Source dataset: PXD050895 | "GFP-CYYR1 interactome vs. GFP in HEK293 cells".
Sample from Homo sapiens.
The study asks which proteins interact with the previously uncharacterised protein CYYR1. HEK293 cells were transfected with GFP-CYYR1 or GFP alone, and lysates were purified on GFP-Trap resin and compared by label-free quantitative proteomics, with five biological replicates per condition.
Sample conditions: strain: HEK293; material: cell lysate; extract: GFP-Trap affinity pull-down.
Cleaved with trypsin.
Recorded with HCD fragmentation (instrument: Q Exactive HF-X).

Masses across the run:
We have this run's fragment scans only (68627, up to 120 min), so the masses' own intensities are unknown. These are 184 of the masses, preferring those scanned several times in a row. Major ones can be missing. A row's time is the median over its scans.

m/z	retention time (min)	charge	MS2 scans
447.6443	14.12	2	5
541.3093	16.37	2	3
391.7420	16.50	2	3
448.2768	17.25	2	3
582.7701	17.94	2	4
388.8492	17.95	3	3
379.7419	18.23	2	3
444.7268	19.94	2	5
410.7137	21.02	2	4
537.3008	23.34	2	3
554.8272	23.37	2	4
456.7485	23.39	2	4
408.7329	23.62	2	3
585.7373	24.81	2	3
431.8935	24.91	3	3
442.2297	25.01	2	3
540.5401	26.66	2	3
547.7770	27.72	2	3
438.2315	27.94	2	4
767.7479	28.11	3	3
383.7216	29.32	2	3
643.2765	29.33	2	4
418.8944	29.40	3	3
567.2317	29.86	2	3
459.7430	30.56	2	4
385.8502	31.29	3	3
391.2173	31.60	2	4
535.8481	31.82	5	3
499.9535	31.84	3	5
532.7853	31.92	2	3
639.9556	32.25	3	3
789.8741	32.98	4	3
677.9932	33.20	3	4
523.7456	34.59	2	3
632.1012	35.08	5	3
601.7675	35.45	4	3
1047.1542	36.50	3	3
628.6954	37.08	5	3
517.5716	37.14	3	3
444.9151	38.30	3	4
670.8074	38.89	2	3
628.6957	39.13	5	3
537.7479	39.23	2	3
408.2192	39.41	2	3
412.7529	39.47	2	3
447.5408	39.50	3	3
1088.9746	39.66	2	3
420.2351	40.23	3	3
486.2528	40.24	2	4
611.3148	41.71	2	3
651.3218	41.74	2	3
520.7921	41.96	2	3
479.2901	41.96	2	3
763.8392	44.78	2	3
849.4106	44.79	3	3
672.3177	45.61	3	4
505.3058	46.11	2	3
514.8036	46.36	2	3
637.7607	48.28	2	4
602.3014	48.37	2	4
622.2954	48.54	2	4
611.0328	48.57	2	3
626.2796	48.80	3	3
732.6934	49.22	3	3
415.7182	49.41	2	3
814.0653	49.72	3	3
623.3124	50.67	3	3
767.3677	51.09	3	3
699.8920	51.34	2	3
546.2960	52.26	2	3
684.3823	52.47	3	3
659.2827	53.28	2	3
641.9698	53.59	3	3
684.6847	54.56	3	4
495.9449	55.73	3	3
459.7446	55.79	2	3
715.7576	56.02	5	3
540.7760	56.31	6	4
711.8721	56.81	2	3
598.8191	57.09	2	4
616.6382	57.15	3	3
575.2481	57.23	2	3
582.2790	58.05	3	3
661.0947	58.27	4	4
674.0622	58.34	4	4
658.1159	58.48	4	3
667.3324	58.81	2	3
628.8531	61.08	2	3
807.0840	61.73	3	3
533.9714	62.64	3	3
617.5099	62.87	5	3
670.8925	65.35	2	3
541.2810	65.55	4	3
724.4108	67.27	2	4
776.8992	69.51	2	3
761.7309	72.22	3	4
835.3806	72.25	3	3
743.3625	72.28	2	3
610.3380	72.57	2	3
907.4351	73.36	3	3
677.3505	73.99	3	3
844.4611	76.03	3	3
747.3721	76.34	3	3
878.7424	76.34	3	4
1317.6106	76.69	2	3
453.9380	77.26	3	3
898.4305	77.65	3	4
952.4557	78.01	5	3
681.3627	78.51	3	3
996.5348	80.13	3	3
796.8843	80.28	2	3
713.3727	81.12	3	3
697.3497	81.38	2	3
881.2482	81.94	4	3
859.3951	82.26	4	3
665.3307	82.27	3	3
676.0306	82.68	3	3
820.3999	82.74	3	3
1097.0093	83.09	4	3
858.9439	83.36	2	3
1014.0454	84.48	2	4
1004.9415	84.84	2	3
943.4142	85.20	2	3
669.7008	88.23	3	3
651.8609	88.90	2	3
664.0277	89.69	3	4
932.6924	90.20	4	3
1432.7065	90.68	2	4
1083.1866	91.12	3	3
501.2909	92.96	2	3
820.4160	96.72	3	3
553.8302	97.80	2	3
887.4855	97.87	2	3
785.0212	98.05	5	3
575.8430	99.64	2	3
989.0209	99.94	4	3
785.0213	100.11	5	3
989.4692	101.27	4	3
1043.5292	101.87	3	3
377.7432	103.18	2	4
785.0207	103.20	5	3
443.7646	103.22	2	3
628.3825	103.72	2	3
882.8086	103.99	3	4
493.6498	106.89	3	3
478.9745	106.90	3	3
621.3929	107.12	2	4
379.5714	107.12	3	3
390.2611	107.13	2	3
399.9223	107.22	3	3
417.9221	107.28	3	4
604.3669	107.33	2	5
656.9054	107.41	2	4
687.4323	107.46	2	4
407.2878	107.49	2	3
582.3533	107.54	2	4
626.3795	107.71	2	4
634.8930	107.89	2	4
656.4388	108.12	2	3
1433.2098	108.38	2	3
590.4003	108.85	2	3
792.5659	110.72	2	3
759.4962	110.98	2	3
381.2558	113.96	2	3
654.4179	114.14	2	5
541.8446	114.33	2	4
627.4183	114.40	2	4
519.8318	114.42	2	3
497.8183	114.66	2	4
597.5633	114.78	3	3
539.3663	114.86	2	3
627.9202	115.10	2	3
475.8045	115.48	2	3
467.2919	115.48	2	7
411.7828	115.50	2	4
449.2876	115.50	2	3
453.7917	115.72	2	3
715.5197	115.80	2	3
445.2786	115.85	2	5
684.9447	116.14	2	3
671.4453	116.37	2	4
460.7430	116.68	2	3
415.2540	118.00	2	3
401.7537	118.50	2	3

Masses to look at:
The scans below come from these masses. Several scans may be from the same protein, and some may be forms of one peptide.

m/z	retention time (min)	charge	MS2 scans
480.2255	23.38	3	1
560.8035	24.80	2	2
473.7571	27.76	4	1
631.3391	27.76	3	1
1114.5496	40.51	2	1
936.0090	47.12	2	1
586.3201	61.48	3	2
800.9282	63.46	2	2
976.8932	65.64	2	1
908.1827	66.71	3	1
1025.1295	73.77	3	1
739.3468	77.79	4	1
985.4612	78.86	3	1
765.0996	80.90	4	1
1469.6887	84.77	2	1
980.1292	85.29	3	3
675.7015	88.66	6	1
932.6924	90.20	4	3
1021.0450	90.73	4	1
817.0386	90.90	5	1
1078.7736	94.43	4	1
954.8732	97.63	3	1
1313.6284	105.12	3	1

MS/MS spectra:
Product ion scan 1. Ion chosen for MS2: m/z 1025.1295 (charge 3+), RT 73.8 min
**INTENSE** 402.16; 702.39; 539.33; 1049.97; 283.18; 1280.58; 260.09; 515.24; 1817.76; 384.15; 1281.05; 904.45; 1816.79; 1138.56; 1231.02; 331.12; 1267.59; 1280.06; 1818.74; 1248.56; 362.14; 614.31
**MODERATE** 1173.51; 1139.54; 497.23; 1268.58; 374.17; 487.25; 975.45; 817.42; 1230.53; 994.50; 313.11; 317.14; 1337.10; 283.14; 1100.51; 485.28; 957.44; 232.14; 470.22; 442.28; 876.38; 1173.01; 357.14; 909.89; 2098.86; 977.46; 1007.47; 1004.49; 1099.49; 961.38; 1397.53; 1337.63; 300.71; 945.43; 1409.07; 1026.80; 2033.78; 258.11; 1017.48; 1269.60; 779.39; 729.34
Top hit: SGDAAIVDM[Oxidation]VPGKPMC[Cysteinyl]VESFSDYPPLGR (85%); anything else (15%)
From: Elongation factor 1-alpha 1 (EEF1A1, P68104) (or a close relative)
Peak annotations: y2 at 232.14; y4 at 442.28; y5 at 539.33; y6 at 702.39; y7 at 817.42; y8 at 904.45; y10 at 1138.56; y11 at 1267.59; y15 at 1816.79; y18++ at 1049.97; y19++ at 1099.49; y20++ at 1173.01; y21++ at 1230.53; y22++ at 1280.06; b3 at 260.09; b4 at 331.12; b5 at 402.16; b6 at 515.24; b7 at 614.31; b8 at 729.34; b9 at 876.38; b10 at 975.45; b4-H2O at 313.11; b5-H2O at 384.15; b6-H2O at 497.23; b10-H2O at 957.44; b14-NH3 at 1337.63; a5 at 374.17; a6 at 487.25; int DAA at 258.11; int PGK at 283.18; int VDM[Oxidation] at 362.14; y20++ 13C at 1173.51; y21++ 13C at 1231.02

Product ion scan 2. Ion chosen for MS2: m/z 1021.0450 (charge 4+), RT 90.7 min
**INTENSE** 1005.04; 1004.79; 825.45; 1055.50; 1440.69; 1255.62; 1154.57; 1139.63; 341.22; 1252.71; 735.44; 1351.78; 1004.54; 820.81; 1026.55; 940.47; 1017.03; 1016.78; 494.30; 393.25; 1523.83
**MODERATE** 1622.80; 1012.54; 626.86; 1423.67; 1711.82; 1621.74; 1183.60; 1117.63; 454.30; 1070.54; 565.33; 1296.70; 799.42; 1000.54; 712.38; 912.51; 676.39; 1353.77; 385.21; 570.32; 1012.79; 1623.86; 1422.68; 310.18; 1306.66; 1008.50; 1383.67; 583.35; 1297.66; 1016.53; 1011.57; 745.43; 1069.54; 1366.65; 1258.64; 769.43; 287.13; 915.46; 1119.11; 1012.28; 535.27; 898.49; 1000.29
Top hit: not identified

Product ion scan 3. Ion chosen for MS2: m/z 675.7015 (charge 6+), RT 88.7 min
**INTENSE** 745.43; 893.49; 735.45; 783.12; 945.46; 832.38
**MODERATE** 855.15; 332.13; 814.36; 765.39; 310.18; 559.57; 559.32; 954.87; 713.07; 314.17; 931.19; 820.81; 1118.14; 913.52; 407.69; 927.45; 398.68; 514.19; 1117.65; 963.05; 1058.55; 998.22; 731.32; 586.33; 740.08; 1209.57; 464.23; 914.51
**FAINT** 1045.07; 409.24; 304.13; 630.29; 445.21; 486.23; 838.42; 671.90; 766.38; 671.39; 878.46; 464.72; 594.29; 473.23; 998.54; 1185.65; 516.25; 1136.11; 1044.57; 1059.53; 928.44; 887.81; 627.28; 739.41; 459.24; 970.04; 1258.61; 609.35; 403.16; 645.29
Top hit: KDGNASGTTLLEALDCILPPTRPTDKPLRLPLQDVYK (99%)
From: Elongation factor 1-alpha 1 (EEF1A1, P68104) (or a close relative)
Peak annotations: y2 at 310.18; y3 at 409.24; y11++ at 671.39; y12++ at 735.45; y16++ at 970.04; y18+++ at 713.07; y19++ at 1117.65; y19+++ at 745.43; y20+++ at 783.12; y21+++ at 820.81; y22+++ at 855.15; y23+++ at 893.49; y24+++ at 931.19; y25+++ at 954.87; b5 at 486.23; b7 at 630.29; b8 at 731.32; b9 at 832.38; b10 at 945.46; b10++ at 473.23; b11 at 1058.55; b12++ at 594.29; b13 at 1258.61; b9-H2O at 814.36; b9-H2O++ at 407.69; b10-H2O at 927.45; b10-NH3 at 928.44; b10-H2O++ at 464.23; b10-NH3++ at 464.72; int LEA at 314.17; int LDC at 332.13; int ALDC at 403.16; int LDCI at 445.21; y11++ 13C at 671.90

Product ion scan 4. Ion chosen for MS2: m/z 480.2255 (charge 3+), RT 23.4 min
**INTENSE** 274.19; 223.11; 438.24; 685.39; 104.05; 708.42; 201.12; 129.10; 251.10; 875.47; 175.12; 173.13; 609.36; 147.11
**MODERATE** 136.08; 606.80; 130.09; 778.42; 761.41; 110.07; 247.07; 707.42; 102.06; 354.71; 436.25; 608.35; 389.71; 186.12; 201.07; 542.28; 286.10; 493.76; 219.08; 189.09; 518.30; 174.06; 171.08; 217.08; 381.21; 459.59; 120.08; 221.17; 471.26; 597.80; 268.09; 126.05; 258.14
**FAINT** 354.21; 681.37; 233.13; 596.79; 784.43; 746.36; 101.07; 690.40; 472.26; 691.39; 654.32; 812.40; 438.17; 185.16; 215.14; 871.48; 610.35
Top hit: MDSTEPPYSQKR (99%)
From: Elongation factor 1-alpha 1 (EEF1A1, P68104) (or a close relative)
Peak annotations: y1 at 175.12; y4 at 518.30; y5 at 681.37; y6 at 778.42; y6++ at 389.71; y7 at 875.47; y7++ at 438.24; y10++ at 596.79; y11++ at 654.32; b2 at 247.07; y8-H2O++ at 493.76; a2 at 219.08; Imm-Q at 101.07; Imm-E at 102.06; Imm-M at 104.05; Imm-Y at 136.08

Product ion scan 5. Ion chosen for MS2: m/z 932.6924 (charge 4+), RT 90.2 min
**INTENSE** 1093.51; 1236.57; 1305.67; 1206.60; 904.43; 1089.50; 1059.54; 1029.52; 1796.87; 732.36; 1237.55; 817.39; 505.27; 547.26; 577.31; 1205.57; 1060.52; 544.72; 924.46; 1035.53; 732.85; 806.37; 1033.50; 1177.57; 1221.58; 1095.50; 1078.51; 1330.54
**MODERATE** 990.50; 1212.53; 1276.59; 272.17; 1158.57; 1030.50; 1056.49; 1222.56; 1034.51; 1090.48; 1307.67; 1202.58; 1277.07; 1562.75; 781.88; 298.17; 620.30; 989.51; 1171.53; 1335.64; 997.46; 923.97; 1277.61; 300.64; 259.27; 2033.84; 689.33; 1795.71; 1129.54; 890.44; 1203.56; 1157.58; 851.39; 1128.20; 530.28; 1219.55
Top hit: KIGYNPDTVAFVPISGWNGDNM[Oxidation]LEPSANM[Oxidation]PWFK (60%); anything else (40%)
From: Elongation factor 1-alpha 1 (EEF1A1, P68104) (or a close relative), if the peptide is right
Peak annotations: y4 at 577.31; y9 at 1093.51; y9++ at 547.26; y10 at 1222.56; y11 at 1335.64; b10 at 1059.54; b10++ at 530.28; b11 at 1206.60; b12 at 1305.67; y9-CH4SO at 1029.52; y12-H2O++ at 732.85; int PIS at 298.17
Another precursor seems to contribute: SGPFGQIFRPDNFVFGQSGAGNNWAK [z=3] - y6 at 689.33; y8 at 817.39; y9 at 904.43; y11 at 1089.50; y12 at 1236.57

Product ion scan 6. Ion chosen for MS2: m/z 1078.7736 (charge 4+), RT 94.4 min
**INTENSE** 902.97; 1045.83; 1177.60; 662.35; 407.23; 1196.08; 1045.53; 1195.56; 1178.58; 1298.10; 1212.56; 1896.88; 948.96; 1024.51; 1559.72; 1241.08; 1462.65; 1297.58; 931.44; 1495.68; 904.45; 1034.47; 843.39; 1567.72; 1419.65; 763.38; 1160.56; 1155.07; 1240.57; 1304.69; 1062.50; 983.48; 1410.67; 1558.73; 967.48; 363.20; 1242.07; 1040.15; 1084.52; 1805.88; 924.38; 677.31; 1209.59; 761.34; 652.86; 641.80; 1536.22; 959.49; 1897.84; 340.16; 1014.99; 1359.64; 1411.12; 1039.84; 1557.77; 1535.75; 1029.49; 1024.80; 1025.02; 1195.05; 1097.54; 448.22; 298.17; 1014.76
Top hit: IGYNPDTVAFVPISGWNGDN[Deamidated]M[Oxidation]LEPSANMPWFKGWKVTR (80%); anything else (20%)
From: Elongation factor 1-alpha 1 (EEF1A1, P68104) (or a close relative), if the peptide is right
Peak annotations: y10++ at 652.86; y15++ at 902.97; y16++ at 967.48; y18++ at 1097.54; y19++ at 1155.07; y20++ at 1212.56; y21++ at 1241.08; y22++ at 1298.10; y24++ at 1419.65; y27+++ at 1045.83; b4 at 448.22; b7 at 761.34; b9 at 931.44; b11 at 1177.60; y24-H2O++ at 1410.67; y24-NH3++ at 1411.12; y27-NH3++ at 1559.72; b8-NH3 at 843.39; b11-NH3 at 1160.56; b34-NH3++ at 1896.88; int PIS at 298.17

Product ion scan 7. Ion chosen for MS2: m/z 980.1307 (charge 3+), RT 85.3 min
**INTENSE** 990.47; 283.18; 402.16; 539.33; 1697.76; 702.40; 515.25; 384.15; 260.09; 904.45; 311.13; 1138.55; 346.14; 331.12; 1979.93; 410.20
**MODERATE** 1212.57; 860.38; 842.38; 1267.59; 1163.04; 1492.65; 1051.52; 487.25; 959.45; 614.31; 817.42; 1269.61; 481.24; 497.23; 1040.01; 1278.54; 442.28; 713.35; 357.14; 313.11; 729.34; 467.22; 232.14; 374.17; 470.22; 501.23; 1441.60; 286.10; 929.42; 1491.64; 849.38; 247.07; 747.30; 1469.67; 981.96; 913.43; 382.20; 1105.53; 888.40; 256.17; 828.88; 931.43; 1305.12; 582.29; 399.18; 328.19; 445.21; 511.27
Against scan 1, the neutral mass is about 135.00 Da lighter. Shared peaks include scan 1's y2, y4, y5, y6, y7, y8, y10 and y11. Shifted by that mass, divided by the ion's charge: scan 1's y20++ to 1105.53, y21++ to 1163.04, y22++ to 1212.57.
Top hit: SGDAAIVDMVPGKPMCVESFSDYPPLGR (99%)
From: Elongation factor 1-alpha 1 (EEF1A1, P68104) (or a close relative)
Peak annotations: y2 at 232.14; y4 at 442.28; y5 at 539.33; y6 at 702.40; y7 at 817.42; y8 at 904.45; y9 at 1051.52; y10 at 1138.55; y11 at 1267.59; y13 at 1469.67; y15 at 1697.76; y15++ at 849.38; y16++ at 913.43; y18 at 1979.93; y18++ at 990.47; y19++ at 1040.01; y20++ at 1105.53; y21++ at 1163.04; y22++ at 1212.57; b3 at 260.09; b4 at 331.12; b5 at 402.16; b6 at 515.25; b7 at 614.31; b8 at 729.34; b9 at 860.38; b10 at 959.45; y18-NH3++ at 981.96; b4-H2O at 313.11; b5-H2O at 384.15; b6-H2O at 497.23; b9-H2O at 842.38; a5 at 374.17; a6 at 487.25; int DM at 247.07; int AAI at 256.17; int PGK at 283.18; int IVD at 328.19; int VDM at 346.14; int VDMV at 445.21

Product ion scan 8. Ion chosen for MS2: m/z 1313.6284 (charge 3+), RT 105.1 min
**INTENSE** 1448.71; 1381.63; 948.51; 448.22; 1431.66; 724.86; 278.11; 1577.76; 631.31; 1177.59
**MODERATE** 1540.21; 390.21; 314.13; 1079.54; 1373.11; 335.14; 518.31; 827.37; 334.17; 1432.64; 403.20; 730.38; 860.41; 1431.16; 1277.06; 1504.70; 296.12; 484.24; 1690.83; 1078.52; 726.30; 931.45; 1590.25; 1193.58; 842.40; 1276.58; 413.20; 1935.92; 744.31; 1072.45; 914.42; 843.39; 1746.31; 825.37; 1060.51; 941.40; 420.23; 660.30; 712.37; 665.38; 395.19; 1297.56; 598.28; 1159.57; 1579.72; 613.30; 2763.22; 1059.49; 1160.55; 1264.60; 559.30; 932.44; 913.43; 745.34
Top hit: IGYNPDTVAFVPISGWNGDNMLEPSANMPWFKGWK (99%)
From: Elongation factor 1-alpha 1 (EEF1A1, P68104) (or a close relative)
Peak annotations: y3 at 390.21; y4 at 518.31; y5 at 665.38; y7 at 948.51; y8 at 1079.54; y9 at 1193.58; y12 at 1448.71; y12++ at 724.86; y13 at 1577.76; y14 at 1690.83; y16 at 1935.92; y22++ at 1276.58; y24++ at 1381.63; y25++ at 1431.16; y26++ at 1504.70; y27++ at 1540.21; y31++ at 1746.31; b3 at 334.17; b4 at 448.22; b6 at 660.30; b8 at 860.41; b9 at 931.45; b10 at 1078.52; b11 at 1177.59; y24-NH3++ at 1373.11; b7-NH3 at 744.31; b8-H2O at 842.40; b8-NH3 at 843.39; b9-H2O at 913.43; b9-NH3 at 914.42; b10-H2O at 1060.51; b11-H2O at 1159.57; b11-NH3 at 1160.55; int YN at 278.11; int PDT-H2O at 296.12; int PDT at 314.13; int GYN at 335.14; int PDTV at 413.20; int PDTVA at 484.24; int PWFK at 559.30; int PDTVAF at 631.31; y25++ 13C at 1431.66

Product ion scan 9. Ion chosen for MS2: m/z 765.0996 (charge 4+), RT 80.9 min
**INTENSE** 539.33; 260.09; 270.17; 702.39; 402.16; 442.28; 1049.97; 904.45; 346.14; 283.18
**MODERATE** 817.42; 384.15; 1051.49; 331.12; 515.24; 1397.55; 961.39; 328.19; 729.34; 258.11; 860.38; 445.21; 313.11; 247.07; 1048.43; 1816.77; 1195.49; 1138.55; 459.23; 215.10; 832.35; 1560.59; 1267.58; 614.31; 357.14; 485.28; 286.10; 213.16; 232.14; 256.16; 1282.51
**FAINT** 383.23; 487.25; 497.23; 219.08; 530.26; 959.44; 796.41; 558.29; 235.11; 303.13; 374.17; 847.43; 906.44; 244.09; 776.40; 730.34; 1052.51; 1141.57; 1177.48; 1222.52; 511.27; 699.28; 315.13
Against scan 1, this peptide measures about 16.00 Da lighter. Shared peaks include scan 1's y5, y6, y7, y8, y10, y11, y15 and y18++. Moved by the same mass: that scan's b9 to 860.38, b10 to 959.44.
Top hit: SGDAAIVDMVPGKPMC[Cysteinyl]VESFSDYPPLGR (85%); anything else (15%)
From: Elongation factor 1-alpha 1 (EEF1A1, P68104) (or a close relative)
Peak annotations: y2 at 232.14; y4 at 442.28; y5 at 539.33; y5++ at 270.17; y6 at 702.39; y7 at 817.42; y8 at 904.45; y10 at 1138.55; y11 at 1267.58; y15 at 1816.77; y18++ at 1049.97; b3 at 260.09; b4 at 331.12; b5 at 402.16; b6 at 515.24; b7 at 614.31; b8 at 729.34; b9 at 860.38; b10 at 959.44; b4-H2O at 313.11; b5-H2O at 384.15; b6-H2O at 497.23; a4 at 303.13; a5 at 374.17; a6 at 487.25; int IV at 213.16; int VD at 215.10; int DM-CO at 219.08; int SF at 235.11; int GDA at 244.09; int DM at 247.07; int AAI at 256.16; int DAA at 258.11; int PGK at 283.18; int GDAA at 315.13; int IVD at 328.19; int VDM at 346.14; int VDMV at 445.21; int IVDM at 459.23; int PGKPM at 511.27

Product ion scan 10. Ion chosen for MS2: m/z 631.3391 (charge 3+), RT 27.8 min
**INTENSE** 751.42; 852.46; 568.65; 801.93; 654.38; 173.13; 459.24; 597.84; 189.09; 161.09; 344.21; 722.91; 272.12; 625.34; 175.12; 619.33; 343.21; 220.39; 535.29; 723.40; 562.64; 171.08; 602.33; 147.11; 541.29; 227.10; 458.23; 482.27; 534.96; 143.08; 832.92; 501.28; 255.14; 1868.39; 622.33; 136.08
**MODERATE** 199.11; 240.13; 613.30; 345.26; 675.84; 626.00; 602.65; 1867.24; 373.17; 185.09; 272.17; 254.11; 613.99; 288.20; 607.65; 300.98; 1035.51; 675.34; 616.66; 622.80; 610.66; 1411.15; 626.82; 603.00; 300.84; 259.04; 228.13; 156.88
Top hit: STTTGHLIYKCGGIDK[Trimethyl]R (90%)
From: Elongation factor 1-alpha 1 (EEF1A1, P68104) (or a close relative)
Peak annotations: y1 at 175.12; y2 at 345.26; y2++ at 173.13; y6++ at 344.21; y9++ at 541.29; y10++ at 597.84; y11++ at 654.38; y12++ at 722.91; y13++ at 751.42; y14++ at 801.93; y14+++ at 534.96; y15++ at 852.46; y15+++ at 568.65; y16+++ at 602.33; b2 at 189.09; b2-H2O at 171.08; b3-H2O at 272.12; b4-H2O at 373.17; b12-H2O++ at 622.80; a2 at 161.09; precursor-H2O+++ at 625.34; int GGI at 228.13; Imm-Y at 136.08; y14+++ 13C at 535.29

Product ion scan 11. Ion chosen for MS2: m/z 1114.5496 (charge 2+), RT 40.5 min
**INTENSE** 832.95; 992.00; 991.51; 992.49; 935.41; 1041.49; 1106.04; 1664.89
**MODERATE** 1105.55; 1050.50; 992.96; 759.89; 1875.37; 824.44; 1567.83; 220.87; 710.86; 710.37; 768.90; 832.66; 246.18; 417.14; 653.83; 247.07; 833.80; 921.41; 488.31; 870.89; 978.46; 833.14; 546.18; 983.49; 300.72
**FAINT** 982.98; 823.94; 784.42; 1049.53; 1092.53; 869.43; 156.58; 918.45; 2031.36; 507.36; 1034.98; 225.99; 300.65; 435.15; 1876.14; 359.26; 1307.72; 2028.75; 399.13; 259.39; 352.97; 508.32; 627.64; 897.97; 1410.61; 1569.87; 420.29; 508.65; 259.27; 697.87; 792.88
Top hit: MDSTEPPYSQKR[Dimethyl]YEEIVK (45%); MDSTEPPYSQK[Dimethyl]RYEEIVK (40%); anything else (15%)
From: Elongation factor 1-alpha 1 (EEF1A1, P68104) (or a close relative)
Peak annotations, assuming the first: y2 at 246.18; y3 at 359.26; y4 at 488.31; y10 at 1307.72; y12 at 1567.83; y12++ at 784.42; y13 at 1664.89; y13++ at 832.95; y16++ at 991.51; b2 at 247.07; b4 at 435.15; b14++ at 870.89; b15++ at 935.41; b17++ at 1041.49; y13-H2O++ at 823.94; y13-NH3++ at 824.44; b4-H2O at 417.14; b5-H2O at 546.18; precursor-H2O++ at 1105.55; precursor-NH3++ at 1106.04

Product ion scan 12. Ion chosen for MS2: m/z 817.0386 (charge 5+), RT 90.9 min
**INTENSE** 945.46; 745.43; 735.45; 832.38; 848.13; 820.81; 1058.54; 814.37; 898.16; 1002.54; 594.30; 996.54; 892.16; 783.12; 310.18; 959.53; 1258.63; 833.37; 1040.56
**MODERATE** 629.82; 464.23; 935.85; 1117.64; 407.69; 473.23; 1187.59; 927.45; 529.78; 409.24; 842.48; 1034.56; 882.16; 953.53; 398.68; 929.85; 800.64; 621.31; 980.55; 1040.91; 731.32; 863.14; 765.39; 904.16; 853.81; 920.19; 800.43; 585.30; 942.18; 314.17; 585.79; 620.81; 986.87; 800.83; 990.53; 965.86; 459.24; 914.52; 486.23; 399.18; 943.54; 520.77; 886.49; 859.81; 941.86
Top hit: KDGNASGTTLLEALDC[Dioxidation]ILPPTRPTDKPLRLPLQDVYK (35%); anything else (65%)
From: Elongation factor 1-alpha 1 (EEF1A1, P68104) (or a close relative), if the peptide is right
Peak annotations: y2 at 310.18; y3 at 409.24; y12++ at 735.45; y19++ at 1117.64; y19+++ at 745.43; y20+++ at 783.12; y21+++ at 820.81; y23+++ at 904.16; y24+++ at 941.86; b5 at 486.23; b8 at 731.32; b9 at 832.38; b10 at 945.46; b10++ at 473.23; b11 at 1058.54; b11++ at 529.78; b12 at 1187.59; b12++ at 594.30; b13 at 1258.63; b13++ at 629.82; b9-H2O at 814.37; b9-H2O++ at 407.69; b10-H2O at 927.45; b10-H2O++ at 464.23; b11-H2O++ at 520.77; b12-H2O++ at 585.30; b12-NH3++ at 585.79; b13-H2O++ at 620.81; int LEA at 314.17; b13-H2O++ 13C at 621.31

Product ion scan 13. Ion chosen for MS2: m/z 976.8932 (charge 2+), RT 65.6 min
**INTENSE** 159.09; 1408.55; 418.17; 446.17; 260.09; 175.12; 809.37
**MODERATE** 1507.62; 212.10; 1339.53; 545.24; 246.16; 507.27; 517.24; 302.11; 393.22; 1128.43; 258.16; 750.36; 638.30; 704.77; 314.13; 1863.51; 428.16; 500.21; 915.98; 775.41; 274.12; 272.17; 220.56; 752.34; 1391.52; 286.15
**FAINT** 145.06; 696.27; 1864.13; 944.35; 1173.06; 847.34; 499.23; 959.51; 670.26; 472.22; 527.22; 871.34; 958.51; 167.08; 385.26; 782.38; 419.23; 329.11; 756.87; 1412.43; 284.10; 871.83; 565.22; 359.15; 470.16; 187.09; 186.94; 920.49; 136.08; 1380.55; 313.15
Top hit: SGDWVCP[Oxidation]NPS[Dehydrated]CGNMNFAR (50%); SGDWVCPNP[Oxidation]S[Dehydrated]CGNMNFAR (40%)
From: TATA-binding protein-associated factor 2N (TAF15, Q92804)
Peak annotations, assuming the first: y1 at 175.12; y2 at 246.16; y3 at 393.22; y4 at 507.27; y5 at 638.30; y6 at 752.34; y7 at 809.37; y13 at 1408.55; y13++ at 704.77; y14 at 1507.62; y15++ at 847.34; b2 at 145.06; b3 at 260.09; b4 at 446.17; b5 at 545.24; y13-NH3 at 1391.52; y13-NH3++ at 696.27; b4-H2O at 428.16; b5-H2O at 527.22; a4 at 418.17; a5 at 517.24; int PS[Dehydrated] at 167.08; int NP at 212.10; int WV-CO at 258.16; int DW-CO at 274.12; int WV at 286.15; int DW at 302.11; Imm-W at 159.09

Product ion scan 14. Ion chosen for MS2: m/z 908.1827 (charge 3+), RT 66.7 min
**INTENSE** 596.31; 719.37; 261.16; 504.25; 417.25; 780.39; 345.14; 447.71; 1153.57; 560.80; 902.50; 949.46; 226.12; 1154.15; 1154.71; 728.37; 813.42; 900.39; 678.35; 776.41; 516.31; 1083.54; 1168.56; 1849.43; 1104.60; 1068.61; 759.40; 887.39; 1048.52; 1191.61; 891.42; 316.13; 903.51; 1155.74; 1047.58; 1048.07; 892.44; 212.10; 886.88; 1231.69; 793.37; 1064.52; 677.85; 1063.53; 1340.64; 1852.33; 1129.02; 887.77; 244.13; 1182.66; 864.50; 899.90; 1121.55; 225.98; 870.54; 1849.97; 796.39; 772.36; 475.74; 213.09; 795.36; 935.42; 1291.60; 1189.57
Top hit: NGQTREHALLAYTLGVKQLIVGVNK (99%)
From: Elongation factor 1-alpha 1 (EEF1A1, P68104) (or a close relative)
Peak annotations: y2 at 261.16; y4 at 417.25; y5 at 516.31; y8 at 870.54; y11 at 1154.71; b8++ at 447.71; b9++ at 504.25; b10++ at 560.80; b11 at 1191.61; b11++ at 596.31; b12++ at 677.85; b13++ at 728.37; b15++ at 813.42; b19++ at 1047.58; b23++ at 1231.69; y2-NH3 at 244.13; b13-H2O++ at 719.37; precursor-NH3+++ at 902.50; b12++ 13C at 678.35

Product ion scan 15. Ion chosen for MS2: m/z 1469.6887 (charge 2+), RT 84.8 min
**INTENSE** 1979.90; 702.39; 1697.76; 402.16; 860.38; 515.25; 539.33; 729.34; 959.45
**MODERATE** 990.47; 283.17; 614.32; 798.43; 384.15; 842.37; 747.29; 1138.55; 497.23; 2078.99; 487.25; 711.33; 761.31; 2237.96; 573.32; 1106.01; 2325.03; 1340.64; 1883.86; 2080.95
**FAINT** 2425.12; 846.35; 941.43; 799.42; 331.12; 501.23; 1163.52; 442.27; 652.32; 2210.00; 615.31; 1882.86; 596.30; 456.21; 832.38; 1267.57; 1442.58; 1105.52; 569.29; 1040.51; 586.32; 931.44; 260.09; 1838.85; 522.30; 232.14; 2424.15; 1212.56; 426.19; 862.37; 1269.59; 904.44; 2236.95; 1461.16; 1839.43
The same neutral mass as scan 7, in a different charge state. Recurring here: scan 7's y8, y10, y11, y15, y18, y18++, y20++ and y22++.
Top hit: SGDAAIVDMVPGKPMCVESFSDYPPLGR (99%)
From: Elongation factor 1-alpha 1 (EEF1A1, P68104) (or a close relative)
Peak annotations: y2 at 232.14; y4 at 442.27; y5 at 539.33; y6 at 702.39; y8 at 904.44; y10 at 1138.55; y11 at 1267.57; y15 at 1697.76; y17 at 1882.86; y18 at 1979.90; y18++ at 990.47; y19 at 2078.99; y20++ at 1105.52; y21 at 2325.03; y22 at 2424.15; y22++ at 1212.56; b3 at 260.09; b4 at 331.12; b5 at 402.16; b6 at 515.25; b7 at 614.32; b8 at 729.34; b9 at 860.38; b10 at 959.45; y5-NH3 at 522.30; y7-H2O at 799.42; b5-H2O at 384.15; b6-H2O at 497.23; b7-H2O at 596.30; b8-H2O at 711.33; b9-H2O at 842.37; b10-H2O at 941.43; a6 at 487.25; a7 at 586.32; precursor-NH3++ at 1461.16; int PGK at 283.17; y17 13C at 1883.86

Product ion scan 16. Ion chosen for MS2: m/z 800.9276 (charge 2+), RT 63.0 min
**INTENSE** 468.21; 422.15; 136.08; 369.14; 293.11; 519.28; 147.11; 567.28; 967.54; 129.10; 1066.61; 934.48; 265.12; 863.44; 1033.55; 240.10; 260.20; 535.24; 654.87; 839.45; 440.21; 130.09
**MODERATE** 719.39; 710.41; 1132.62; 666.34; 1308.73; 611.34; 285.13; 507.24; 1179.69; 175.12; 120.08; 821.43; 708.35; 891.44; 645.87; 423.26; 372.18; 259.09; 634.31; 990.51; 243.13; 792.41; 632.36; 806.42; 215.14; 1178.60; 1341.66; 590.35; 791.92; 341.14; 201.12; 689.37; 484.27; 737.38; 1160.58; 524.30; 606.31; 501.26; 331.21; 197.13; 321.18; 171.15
Top hit: YEEIVKEVSTYIK (99%)
From: Elongation factor 1-alpha 1 (EEF1A1, P68104) (or a close relative)
Peak annotations: y1 at 147.11; y2 at 260.20; y3 at 423.26; y4 at 524.30; y5 at 611.34; y6 at 710.41; y7 at 839.45; y8 at 967.54; y8++ at 484.27; y9 at 1066.61; y10 at 1179.69; y10++ at 590.35; y11 at 1308.73; y11++ at 654.87; y12++ at 719.39; b2 at 293.11; b3 at 422.15; b4 at 535.24; b5 at 634.31; b7 at 891.44; b8 at 990.51; b10 at 1178.60; b11 at 1341.66; y1-H2O at 129.10; y1-NH3 at 130.09; y7-H2O at 821.43; y11-H2O++ at 645.87; b10-H2O at 1160.58; a2 at 265.12; a4 at 507.24; a5 at 606.31; precursor-H2O++ at 791.92; precursor-NH3++ at 792.41; int EI-CO at 215.14; int EI at 243.13; int EE at 259.09; int EEI at 372.18; Imm-Y at 136.08

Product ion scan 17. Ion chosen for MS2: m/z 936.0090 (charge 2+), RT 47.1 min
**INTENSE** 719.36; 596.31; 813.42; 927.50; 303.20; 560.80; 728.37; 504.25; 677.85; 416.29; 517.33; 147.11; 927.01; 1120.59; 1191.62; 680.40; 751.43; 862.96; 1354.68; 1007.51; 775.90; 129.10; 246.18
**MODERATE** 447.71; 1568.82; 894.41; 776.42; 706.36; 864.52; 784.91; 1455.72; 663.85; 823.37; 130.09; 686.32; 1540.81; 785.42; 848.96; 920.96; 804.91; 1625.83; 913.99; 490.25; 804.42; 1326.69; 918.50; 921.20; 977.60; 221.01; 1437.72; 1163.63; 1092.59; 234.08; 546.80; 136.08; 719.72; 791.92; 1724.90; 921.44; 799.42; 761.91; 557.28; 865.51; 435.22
Relative to scan 14, the neutral mass is about 851.52 Da lighter. Recurring here: scan 14's b8++, b9++, b10++, b11, b11++, b12++, b13++ and b15++.
Top hit: NGQTREHALLAYTLGVK (99%)
From: Elongation factor 1-alpha 1 (EEF1A1, P68104) (or a close relative)
Peak annotations: y1 at 147.11; y2 at 246.18; y3 at 303.20; y4 at 416.29; y5 at 517.33; y6 at 680.40; y7 at 751.43; y8 at 864.52; y9 at 977.60; b5 at 557.28; b6 at 686.32; b7 at 823.37; b8 at 894.41; b8++ at 447.71; b9 at 1007.51; b9++ at 504.25; b10 at 1120.59; b10++ at 560.80; b11 at 1191.62; b11++ at 596.31; b12 at 1354.68; b12++ at 677.85; b13 at 1455.72; b13++ at 728.37; b14 at 1568.82; b14++ at 784.91; b15 at 1625.83; b15++ at 813.42; b16 at 1724.90; b16++ at 862.96; y1-H2O at 129.10; y1-NH3 at 130.09; b13-H2O at 1437.72; b13-H2O++ at 719.36; b14-H2O++ at 775.90; b15-H2O++ at 804.42; b15-NH3++ at 804.91; a10 at 1092.59; a12 at 1326.69; precursor-H2O++ at 927.01; precursor-NH3++ at 927.50; int YTLG at 435.22; Imm-Y at 136.08

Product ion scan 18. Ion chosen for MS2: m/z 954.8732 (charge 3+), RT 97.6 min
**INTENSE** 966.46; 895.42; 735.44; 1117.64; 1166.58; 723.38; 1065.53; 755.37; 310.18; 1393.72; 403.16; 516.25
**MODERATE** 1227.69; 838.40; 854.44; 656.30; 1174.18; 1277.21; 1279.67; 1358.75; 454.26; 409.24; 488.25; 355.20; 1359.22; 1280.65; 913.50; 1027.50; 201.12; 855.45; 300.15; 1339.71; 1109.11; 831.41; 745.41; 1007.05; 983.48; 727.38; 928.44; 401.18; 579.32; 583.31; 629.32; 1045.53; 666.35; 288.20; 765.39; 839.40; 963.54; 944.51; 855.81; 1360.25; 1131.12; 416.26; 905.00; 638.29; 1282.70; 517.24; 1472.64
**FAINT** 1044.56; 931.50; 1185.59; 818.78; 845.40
Against scan 3, the neutral mass is about 1186.57 Da lighter. Recurring here: scan 3's y2, y3, y12++ and y19++.
Top hit: ALDCILPPTRPTDKPLRLPLQDVYK (90%)
From: Elongation factor 1-alpha 1 (EEF1A1, P68104) (or a close relative)
Peak annotations: y2 at 310.18; y3 at 409.24; y12++ at 735.44; y19++ at 1117.64; y20++ at 1174.18; y23++ at 1339.71; b3 at 300.15; b4 at 403.16; b5 at 516.25; b6 at 629.32; b13 at 1393.72; b17++ at 944.51; b22++ at 1227.69; b23++ at 1277.21; b24++ at 1358.75; y19-NH3++ at 1109.11; a5 at 488.25; int DKPL at 454.26

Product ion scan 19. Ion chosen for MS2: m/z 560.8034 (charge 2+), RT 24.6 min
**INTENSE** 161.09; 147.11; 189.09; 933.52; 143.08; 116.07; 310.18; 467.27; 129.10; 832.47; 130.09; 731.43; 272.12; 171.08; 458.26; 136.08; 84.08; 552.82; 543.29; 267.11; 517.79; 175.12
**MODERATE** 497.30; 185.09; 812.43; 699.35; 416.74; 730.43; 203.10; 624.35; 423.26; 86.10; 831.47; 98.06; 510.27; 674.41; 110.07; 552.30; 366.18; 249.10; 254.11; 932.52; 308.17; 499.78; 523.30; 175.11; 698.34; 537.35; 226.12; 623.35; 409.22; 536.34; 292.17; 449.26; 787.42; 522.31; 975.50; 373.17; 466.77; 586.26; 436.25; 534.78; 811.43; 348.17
Top hit: STTTGHLIYK (99%)
From: Elongation factor 1-alpha 1 (EEF1A1, P68104) (or a close relative)
Peak annotations: y1 at 147.11; y2 at 310.18; y3 at 423.26; y4 at 536.34; y6 at 730.43; y7 at 831.47; y8 at 932.52; y8++ at 466.77; b2 at 189.09; b7 at 698.34; b8 at 811.43; y1-H2O at 129.10; y1-NH3 at 130.09; y2-H2O at 292.17; b2-H2O at 171.08; b3-H2O at 272.12; b4-H2O at 373.17; a2 at 161.09; int GHL at 308.17; int TGHL at 409.22; Imm-K-NH3 at 84.08; Imm-L/I at 86.10; Imm-H at 110.07; Imm-Y at 136.08

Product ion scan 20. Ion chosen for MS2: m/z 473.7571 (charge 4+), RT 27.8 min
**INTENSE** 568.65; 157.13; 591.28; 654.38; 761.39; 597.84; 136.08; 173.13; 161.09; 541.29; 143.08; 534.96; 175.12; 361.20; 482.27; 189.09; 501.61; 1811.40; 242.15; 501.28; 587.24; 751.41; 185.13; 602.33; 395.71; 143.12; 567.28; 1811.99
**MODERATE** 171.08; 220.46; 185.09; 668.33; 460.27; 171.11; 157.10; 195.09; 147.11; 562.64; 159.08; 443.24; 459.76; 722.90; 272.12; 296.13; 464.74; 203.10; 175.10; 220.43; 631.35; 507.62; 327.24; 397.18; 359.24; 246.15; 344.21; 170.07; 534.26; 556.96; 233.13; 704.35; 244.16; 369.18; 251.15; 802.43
The same neutral mass as scan 10, at another charge and at about the same time. The peaks in common include that scan's y9++, y10++, y11++, y12++, y13++, y14+++, y15+++ and y16+++.
Top hit: STTTGHLIYKCGGIDK[Trimethyl]R (85%); anything else (15%)
From: Elongation factor 1-alpha 1 (EEF1A1, P68104) (or a close relative)
Peak annotations: y1 at 175.12; y2++ at 173.13; y6++ at 344.21; y7++ at 395.71; y8++ at 459.76; y9++ at 541.29; y9+++ at 361.20; y10++ at 597.84; y11++ at 654.38; y12++ at 722.90; y12+++ at 482.27; y13++ at 751.41; y13+++ at 501.28; y14+++ at 534.96; y15+++ at 568.65; y16+++ at 602.33; b2 at 189.09; b2-H2O at 171.08; b3-H2O at 272.12; a2 at 161.09; int GI-CO at 143.12; int TG at 159.08; int GI at 171.11; int TT-H2O at 185.09; int GH at 195.09; int TT at 203.10; int HL at 251.15; int TGH at 296.13; int TTGH at 397.18; Imm-Y at 136.08; y13+++ 13C at 501.61

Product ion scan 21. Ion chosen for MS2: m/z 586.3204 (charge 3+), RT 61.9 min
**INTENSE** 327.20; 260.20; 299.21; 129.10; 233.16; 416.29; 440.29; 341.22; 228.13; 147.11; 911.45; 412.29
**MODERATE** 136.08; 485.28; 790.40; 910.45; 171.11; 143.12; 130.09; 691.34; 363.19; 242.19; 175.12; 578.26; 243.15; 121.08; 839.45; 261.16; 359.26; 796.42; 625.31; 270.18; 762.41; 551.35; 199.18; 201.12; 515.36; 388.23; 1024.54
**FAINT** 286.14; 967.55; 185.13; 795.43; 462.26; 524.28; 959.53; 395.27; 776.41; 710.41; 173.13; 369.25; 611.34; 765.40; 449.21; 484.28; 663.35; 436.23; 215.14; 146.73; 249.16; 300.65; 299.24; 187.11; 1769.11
Relative to scan 16, the neutral mass is about 156.10 Da heavier. The peaks in common include scan 16's y1, y2, y5, y6, y7, y8 and y8++. Moved by the same mass: that scan's b2 to 449.21 (b3 here), b3 to 578.26 (b4 here), b4 to 691.34 (b5 here), b5 to 790.40 (b6 here).
Top hit: RYEEIVKEVSTYIK (99%)
From: Elongation factor 1-alpha 1 (EEF1A1, P68104) (or a close relative)
Peak annotations: y1 at 147.11; y2 at 260.20; y5 at 611.34; y6 at 710.41; y7 at 839.45; y8 at 967.55; y8++ at 484.28; b3 at 449.21; b4 at 578.26; b5 at 691.34; b6 at 790.40; b8++ at 524.28; y1-H2O at 129.10; y1-NH3 at 130.09; y2-H2O at 242.19; a5 at 663.35; Imm-Y at 136.08

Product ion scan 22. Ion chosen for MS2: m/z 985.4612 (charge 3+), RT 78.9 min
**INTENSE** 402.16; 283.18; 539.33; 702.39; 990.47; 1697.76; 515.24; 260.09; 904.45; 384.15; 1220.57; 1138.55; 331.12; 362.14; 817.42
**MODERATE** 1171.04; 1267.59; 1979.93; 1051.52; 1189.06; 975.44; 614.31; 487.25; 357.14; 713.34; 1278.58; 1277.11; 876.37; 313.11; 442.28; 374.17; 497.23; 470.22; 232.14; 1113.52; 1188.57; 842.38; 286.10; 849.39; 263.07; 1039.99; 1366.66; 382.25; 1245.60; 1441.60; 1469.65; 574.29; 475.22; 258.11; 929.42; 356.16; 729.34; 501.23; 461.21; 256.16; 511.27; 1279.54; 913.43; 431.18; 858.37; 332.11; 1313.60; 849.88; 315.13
Relative to scan 7, this peptide measures about 15.99 Da heavier. Shared peaks include that scan's y10, y11, y15, y15++, y16++, y18, y18++ and y19++. Shifted by that mass, divided by the ion's charge: that scan's b9 to 876.37, b10 to 975.44, y20++ to 1113.52, y21++ to 1171.04, y22++ to 1220.57.
Top hit: SGDAAIVDM[Oxidation]VPGKPMCVESFSDYPPLGR (99%)
From: Elongation factor 1-alpha 1 (EEF1A1, P68104) (or a close relative)
Peak annotations: y2 at 232.14; y4 at 442.28; y5 at 539.33; y6 at 702.39; y7 at 817.42; y8 at 904.45; y9 at 1051.52; y10 at 1138.55; y11 at 1267.59; y12 at 1366.66; y15 at 1697.76; y15++ at 849.39; y16++ at 913.43; y18 at 1979.93; y18++ at 990.47; y19++ at 1039.99; y20++ at 1113.52; y21++ at 1171.04; y22++ at 1220.57; y23++ at 1277.11; b3 at 260.09; b4 at 331.12; b5 at 402.16; b6 at 515.24; b7 at 614.31; b8 at 729.34; b9 at 876.37; b10 at 975.44; y22-CH4SO++ at 1188.57; b4-H2O at 313.11; b5-H2O at 384.15; b6-H2O at 497.23; b9-H2O at 858.37; a5 at 374.17; a6 at 487.25; int AAI at 256.16; int DAA at 258.11; int DM[Oxidation] at 263.07; int PGK at 283.18; int GDAA at 315.13; int VDM[Oxidation] at 362.14; int VPGK at 382.25; int PMCV at 431.18; int VDM[Oxidation]V at 461.21; int IVDM[Oxidation] at 475.22; int PGKPM at 511.27; y22-CH4SO++ 13C at 1189.06

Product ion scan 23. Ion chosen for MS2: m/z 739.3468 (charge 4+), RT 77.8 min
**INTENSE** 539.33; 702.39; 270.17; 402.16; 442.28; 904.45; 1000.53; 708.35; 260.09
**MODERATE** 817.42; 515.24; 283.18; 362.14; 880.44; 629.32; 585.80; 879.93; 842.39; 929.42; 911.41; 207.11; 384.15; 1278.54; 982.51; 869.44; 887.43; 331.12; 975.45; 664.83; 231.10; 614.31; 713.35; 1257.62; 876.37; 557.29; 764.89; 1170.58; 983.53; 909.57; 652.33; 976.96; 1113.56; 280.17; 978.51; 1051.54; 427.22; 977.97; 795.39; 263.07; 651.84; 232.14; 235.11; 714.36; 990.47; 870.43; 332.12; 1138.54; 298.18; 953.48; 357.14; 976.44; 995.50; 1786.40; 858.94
Same neutral mass as scan 22, in a different charge state. Shared peaks include scan 22's y2, y4, y5, y6, y7, y8, y10 and y18++.
Top hit: SGDAAIVDM[Oxidation]VPGKPMCVESFSDYPPLGR (99%)
From: Elongation factor 1-alpha 1 (EEF1A1, P68104) (or a close relative)
Peak annotations: y2 at 232.14; y4 at 442.28; y5 at 539.33; y5++ at 270.17; y6 at 702.39; y7 at 817.42; y8 at 904.45; y10 at 1138.54; y18++ at 990.47; b3 at 260.09; b4 at 331.12; b5 at 402.16; b6 at 515.24; b7 at 614.31; b9 at 876.37; b10 at 975.45; b13 at 1257.62; b13++ at 629.32; b5-H2O at 384.15; int SF-CO at 207.11; int SF at 235.11; int DM[Oxidation] at 263.07; int PGK at 283.18; int VDM[Oxidation] at 362.14

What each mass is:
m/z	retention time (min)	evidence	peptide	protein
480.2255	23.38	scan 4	MDSTEPPYSQKR	EEF1A1 (or a close relative)
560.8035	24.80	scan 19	STTTGHLIYK	EEF1A1 (or a close relative)
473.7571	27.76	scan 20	STTTGHLIYKCGGIDK[Trimethyl]R	EEF1A1 (or a close relative)
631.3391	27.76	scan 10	STTTGHLIYKCGGIDK[Trimethyl]R	EEF1A1 (or a close relative)
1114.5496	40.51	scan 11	MDSTEPPYSQKR[Dimethyl]YEEIVK (site uncertain)	EEF1A1 (or a close relative)
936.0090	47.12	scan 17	NGQTREHALLAYTLGVK	EEF1A1 (or a close relative)
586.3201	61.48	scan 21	RYEEIVKEVSTYIK	EEF1A1 (or a close relative)
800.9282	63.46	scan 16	YEEIVKEVSTYIK	EEF1A1 (or a close relative)
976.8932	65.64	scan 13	SGDWVCP[Oxidation]NPS[Dehydrated]CGNMNFAR (site uncertain)	TAF15
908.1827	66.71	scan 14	NGQTREHALLAYTLGVKQLIVGVNK	EEF1A1 (or a close relative)
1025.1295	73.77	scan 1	SGDAAIVDM[Oxidation]VPGKPMC[Cysteinyl]VESFSDYPPLGR	EEF1A1 (or a close relative)
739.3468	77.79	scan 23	SGDAAIVDM[Oxidation]VPGKPMCVESFSDYPPLGR	EEF1A1 (or a close relative)
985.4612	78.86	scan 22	SGDAAIVDM[Oxidation]VPGKPMCVESFSDYPPLGR	EEF1A1 (or a close relative)
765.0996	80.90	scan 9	SGDAAIVDMVPGKPMC[Cysteinyl]VESFSDYPPLGR	EEF1A1 (or a close relative)
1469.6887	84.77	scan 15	SGDAAIVDMVPGKPMCVESFSDYPPLGR	EEF1A1 (or a close relative)
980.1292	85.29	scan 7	SGDAAIVDMVPGKPMCVESFSDYPPLGR	EEF1A1 (or a close relative)
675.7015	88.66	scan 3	KDGNASGTTLLEALDCILPPTRPTDKPLRLPLQDVYK	EEF1A1 (or a close relative)
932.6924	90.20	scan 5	KIGYNPDTVAFVPISGWNGDNM[Oxidation]LEPSANM[Oxidation]PWFK (uncertain)	EEF1A1 (or a close relative), if the peptide is right
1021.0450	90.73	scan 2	no label	-
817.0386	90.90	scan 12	KDGNASGTTLLEALDC[Dioxidation]ILPPTRPTDKPLRLPLQDVYK (only a guess)	EEF1A1 (or a close relative), if the peptide is right
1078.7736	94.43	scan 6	IGYNPDTVAFVPISGWNGDN[Deamidated]M[Oxidation]LEPSANMPWFKGWKVTR (uncertain)	EEF1A1 (or a close relative), if the peptide is right
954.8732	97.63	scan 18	ALDCILPPTRPTDKPLRLPLQDVYK	EEF1A1 (or a close relative)
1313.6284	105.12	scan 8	IGYNPDTVAFVPISGWNGDNMLEPSANMPWFKGWK	EEF1A1 (or a close relative)

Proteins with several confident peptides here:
- Scans 1, 3, 4, 7, 8, 9, 10, 11, 14, 15, 16, 17, 18, 19, 20, 21, 22 and 23: 12 peptides of Elongation factor 1-alpha 1 (EEF1A1, P68104). These scans cover residues 21-37, 130-179, 181-215, 219-255 and 396-423 of its 462 residues. Each could also come from a close relative. Scans 5, 6 and 12 may belong here too.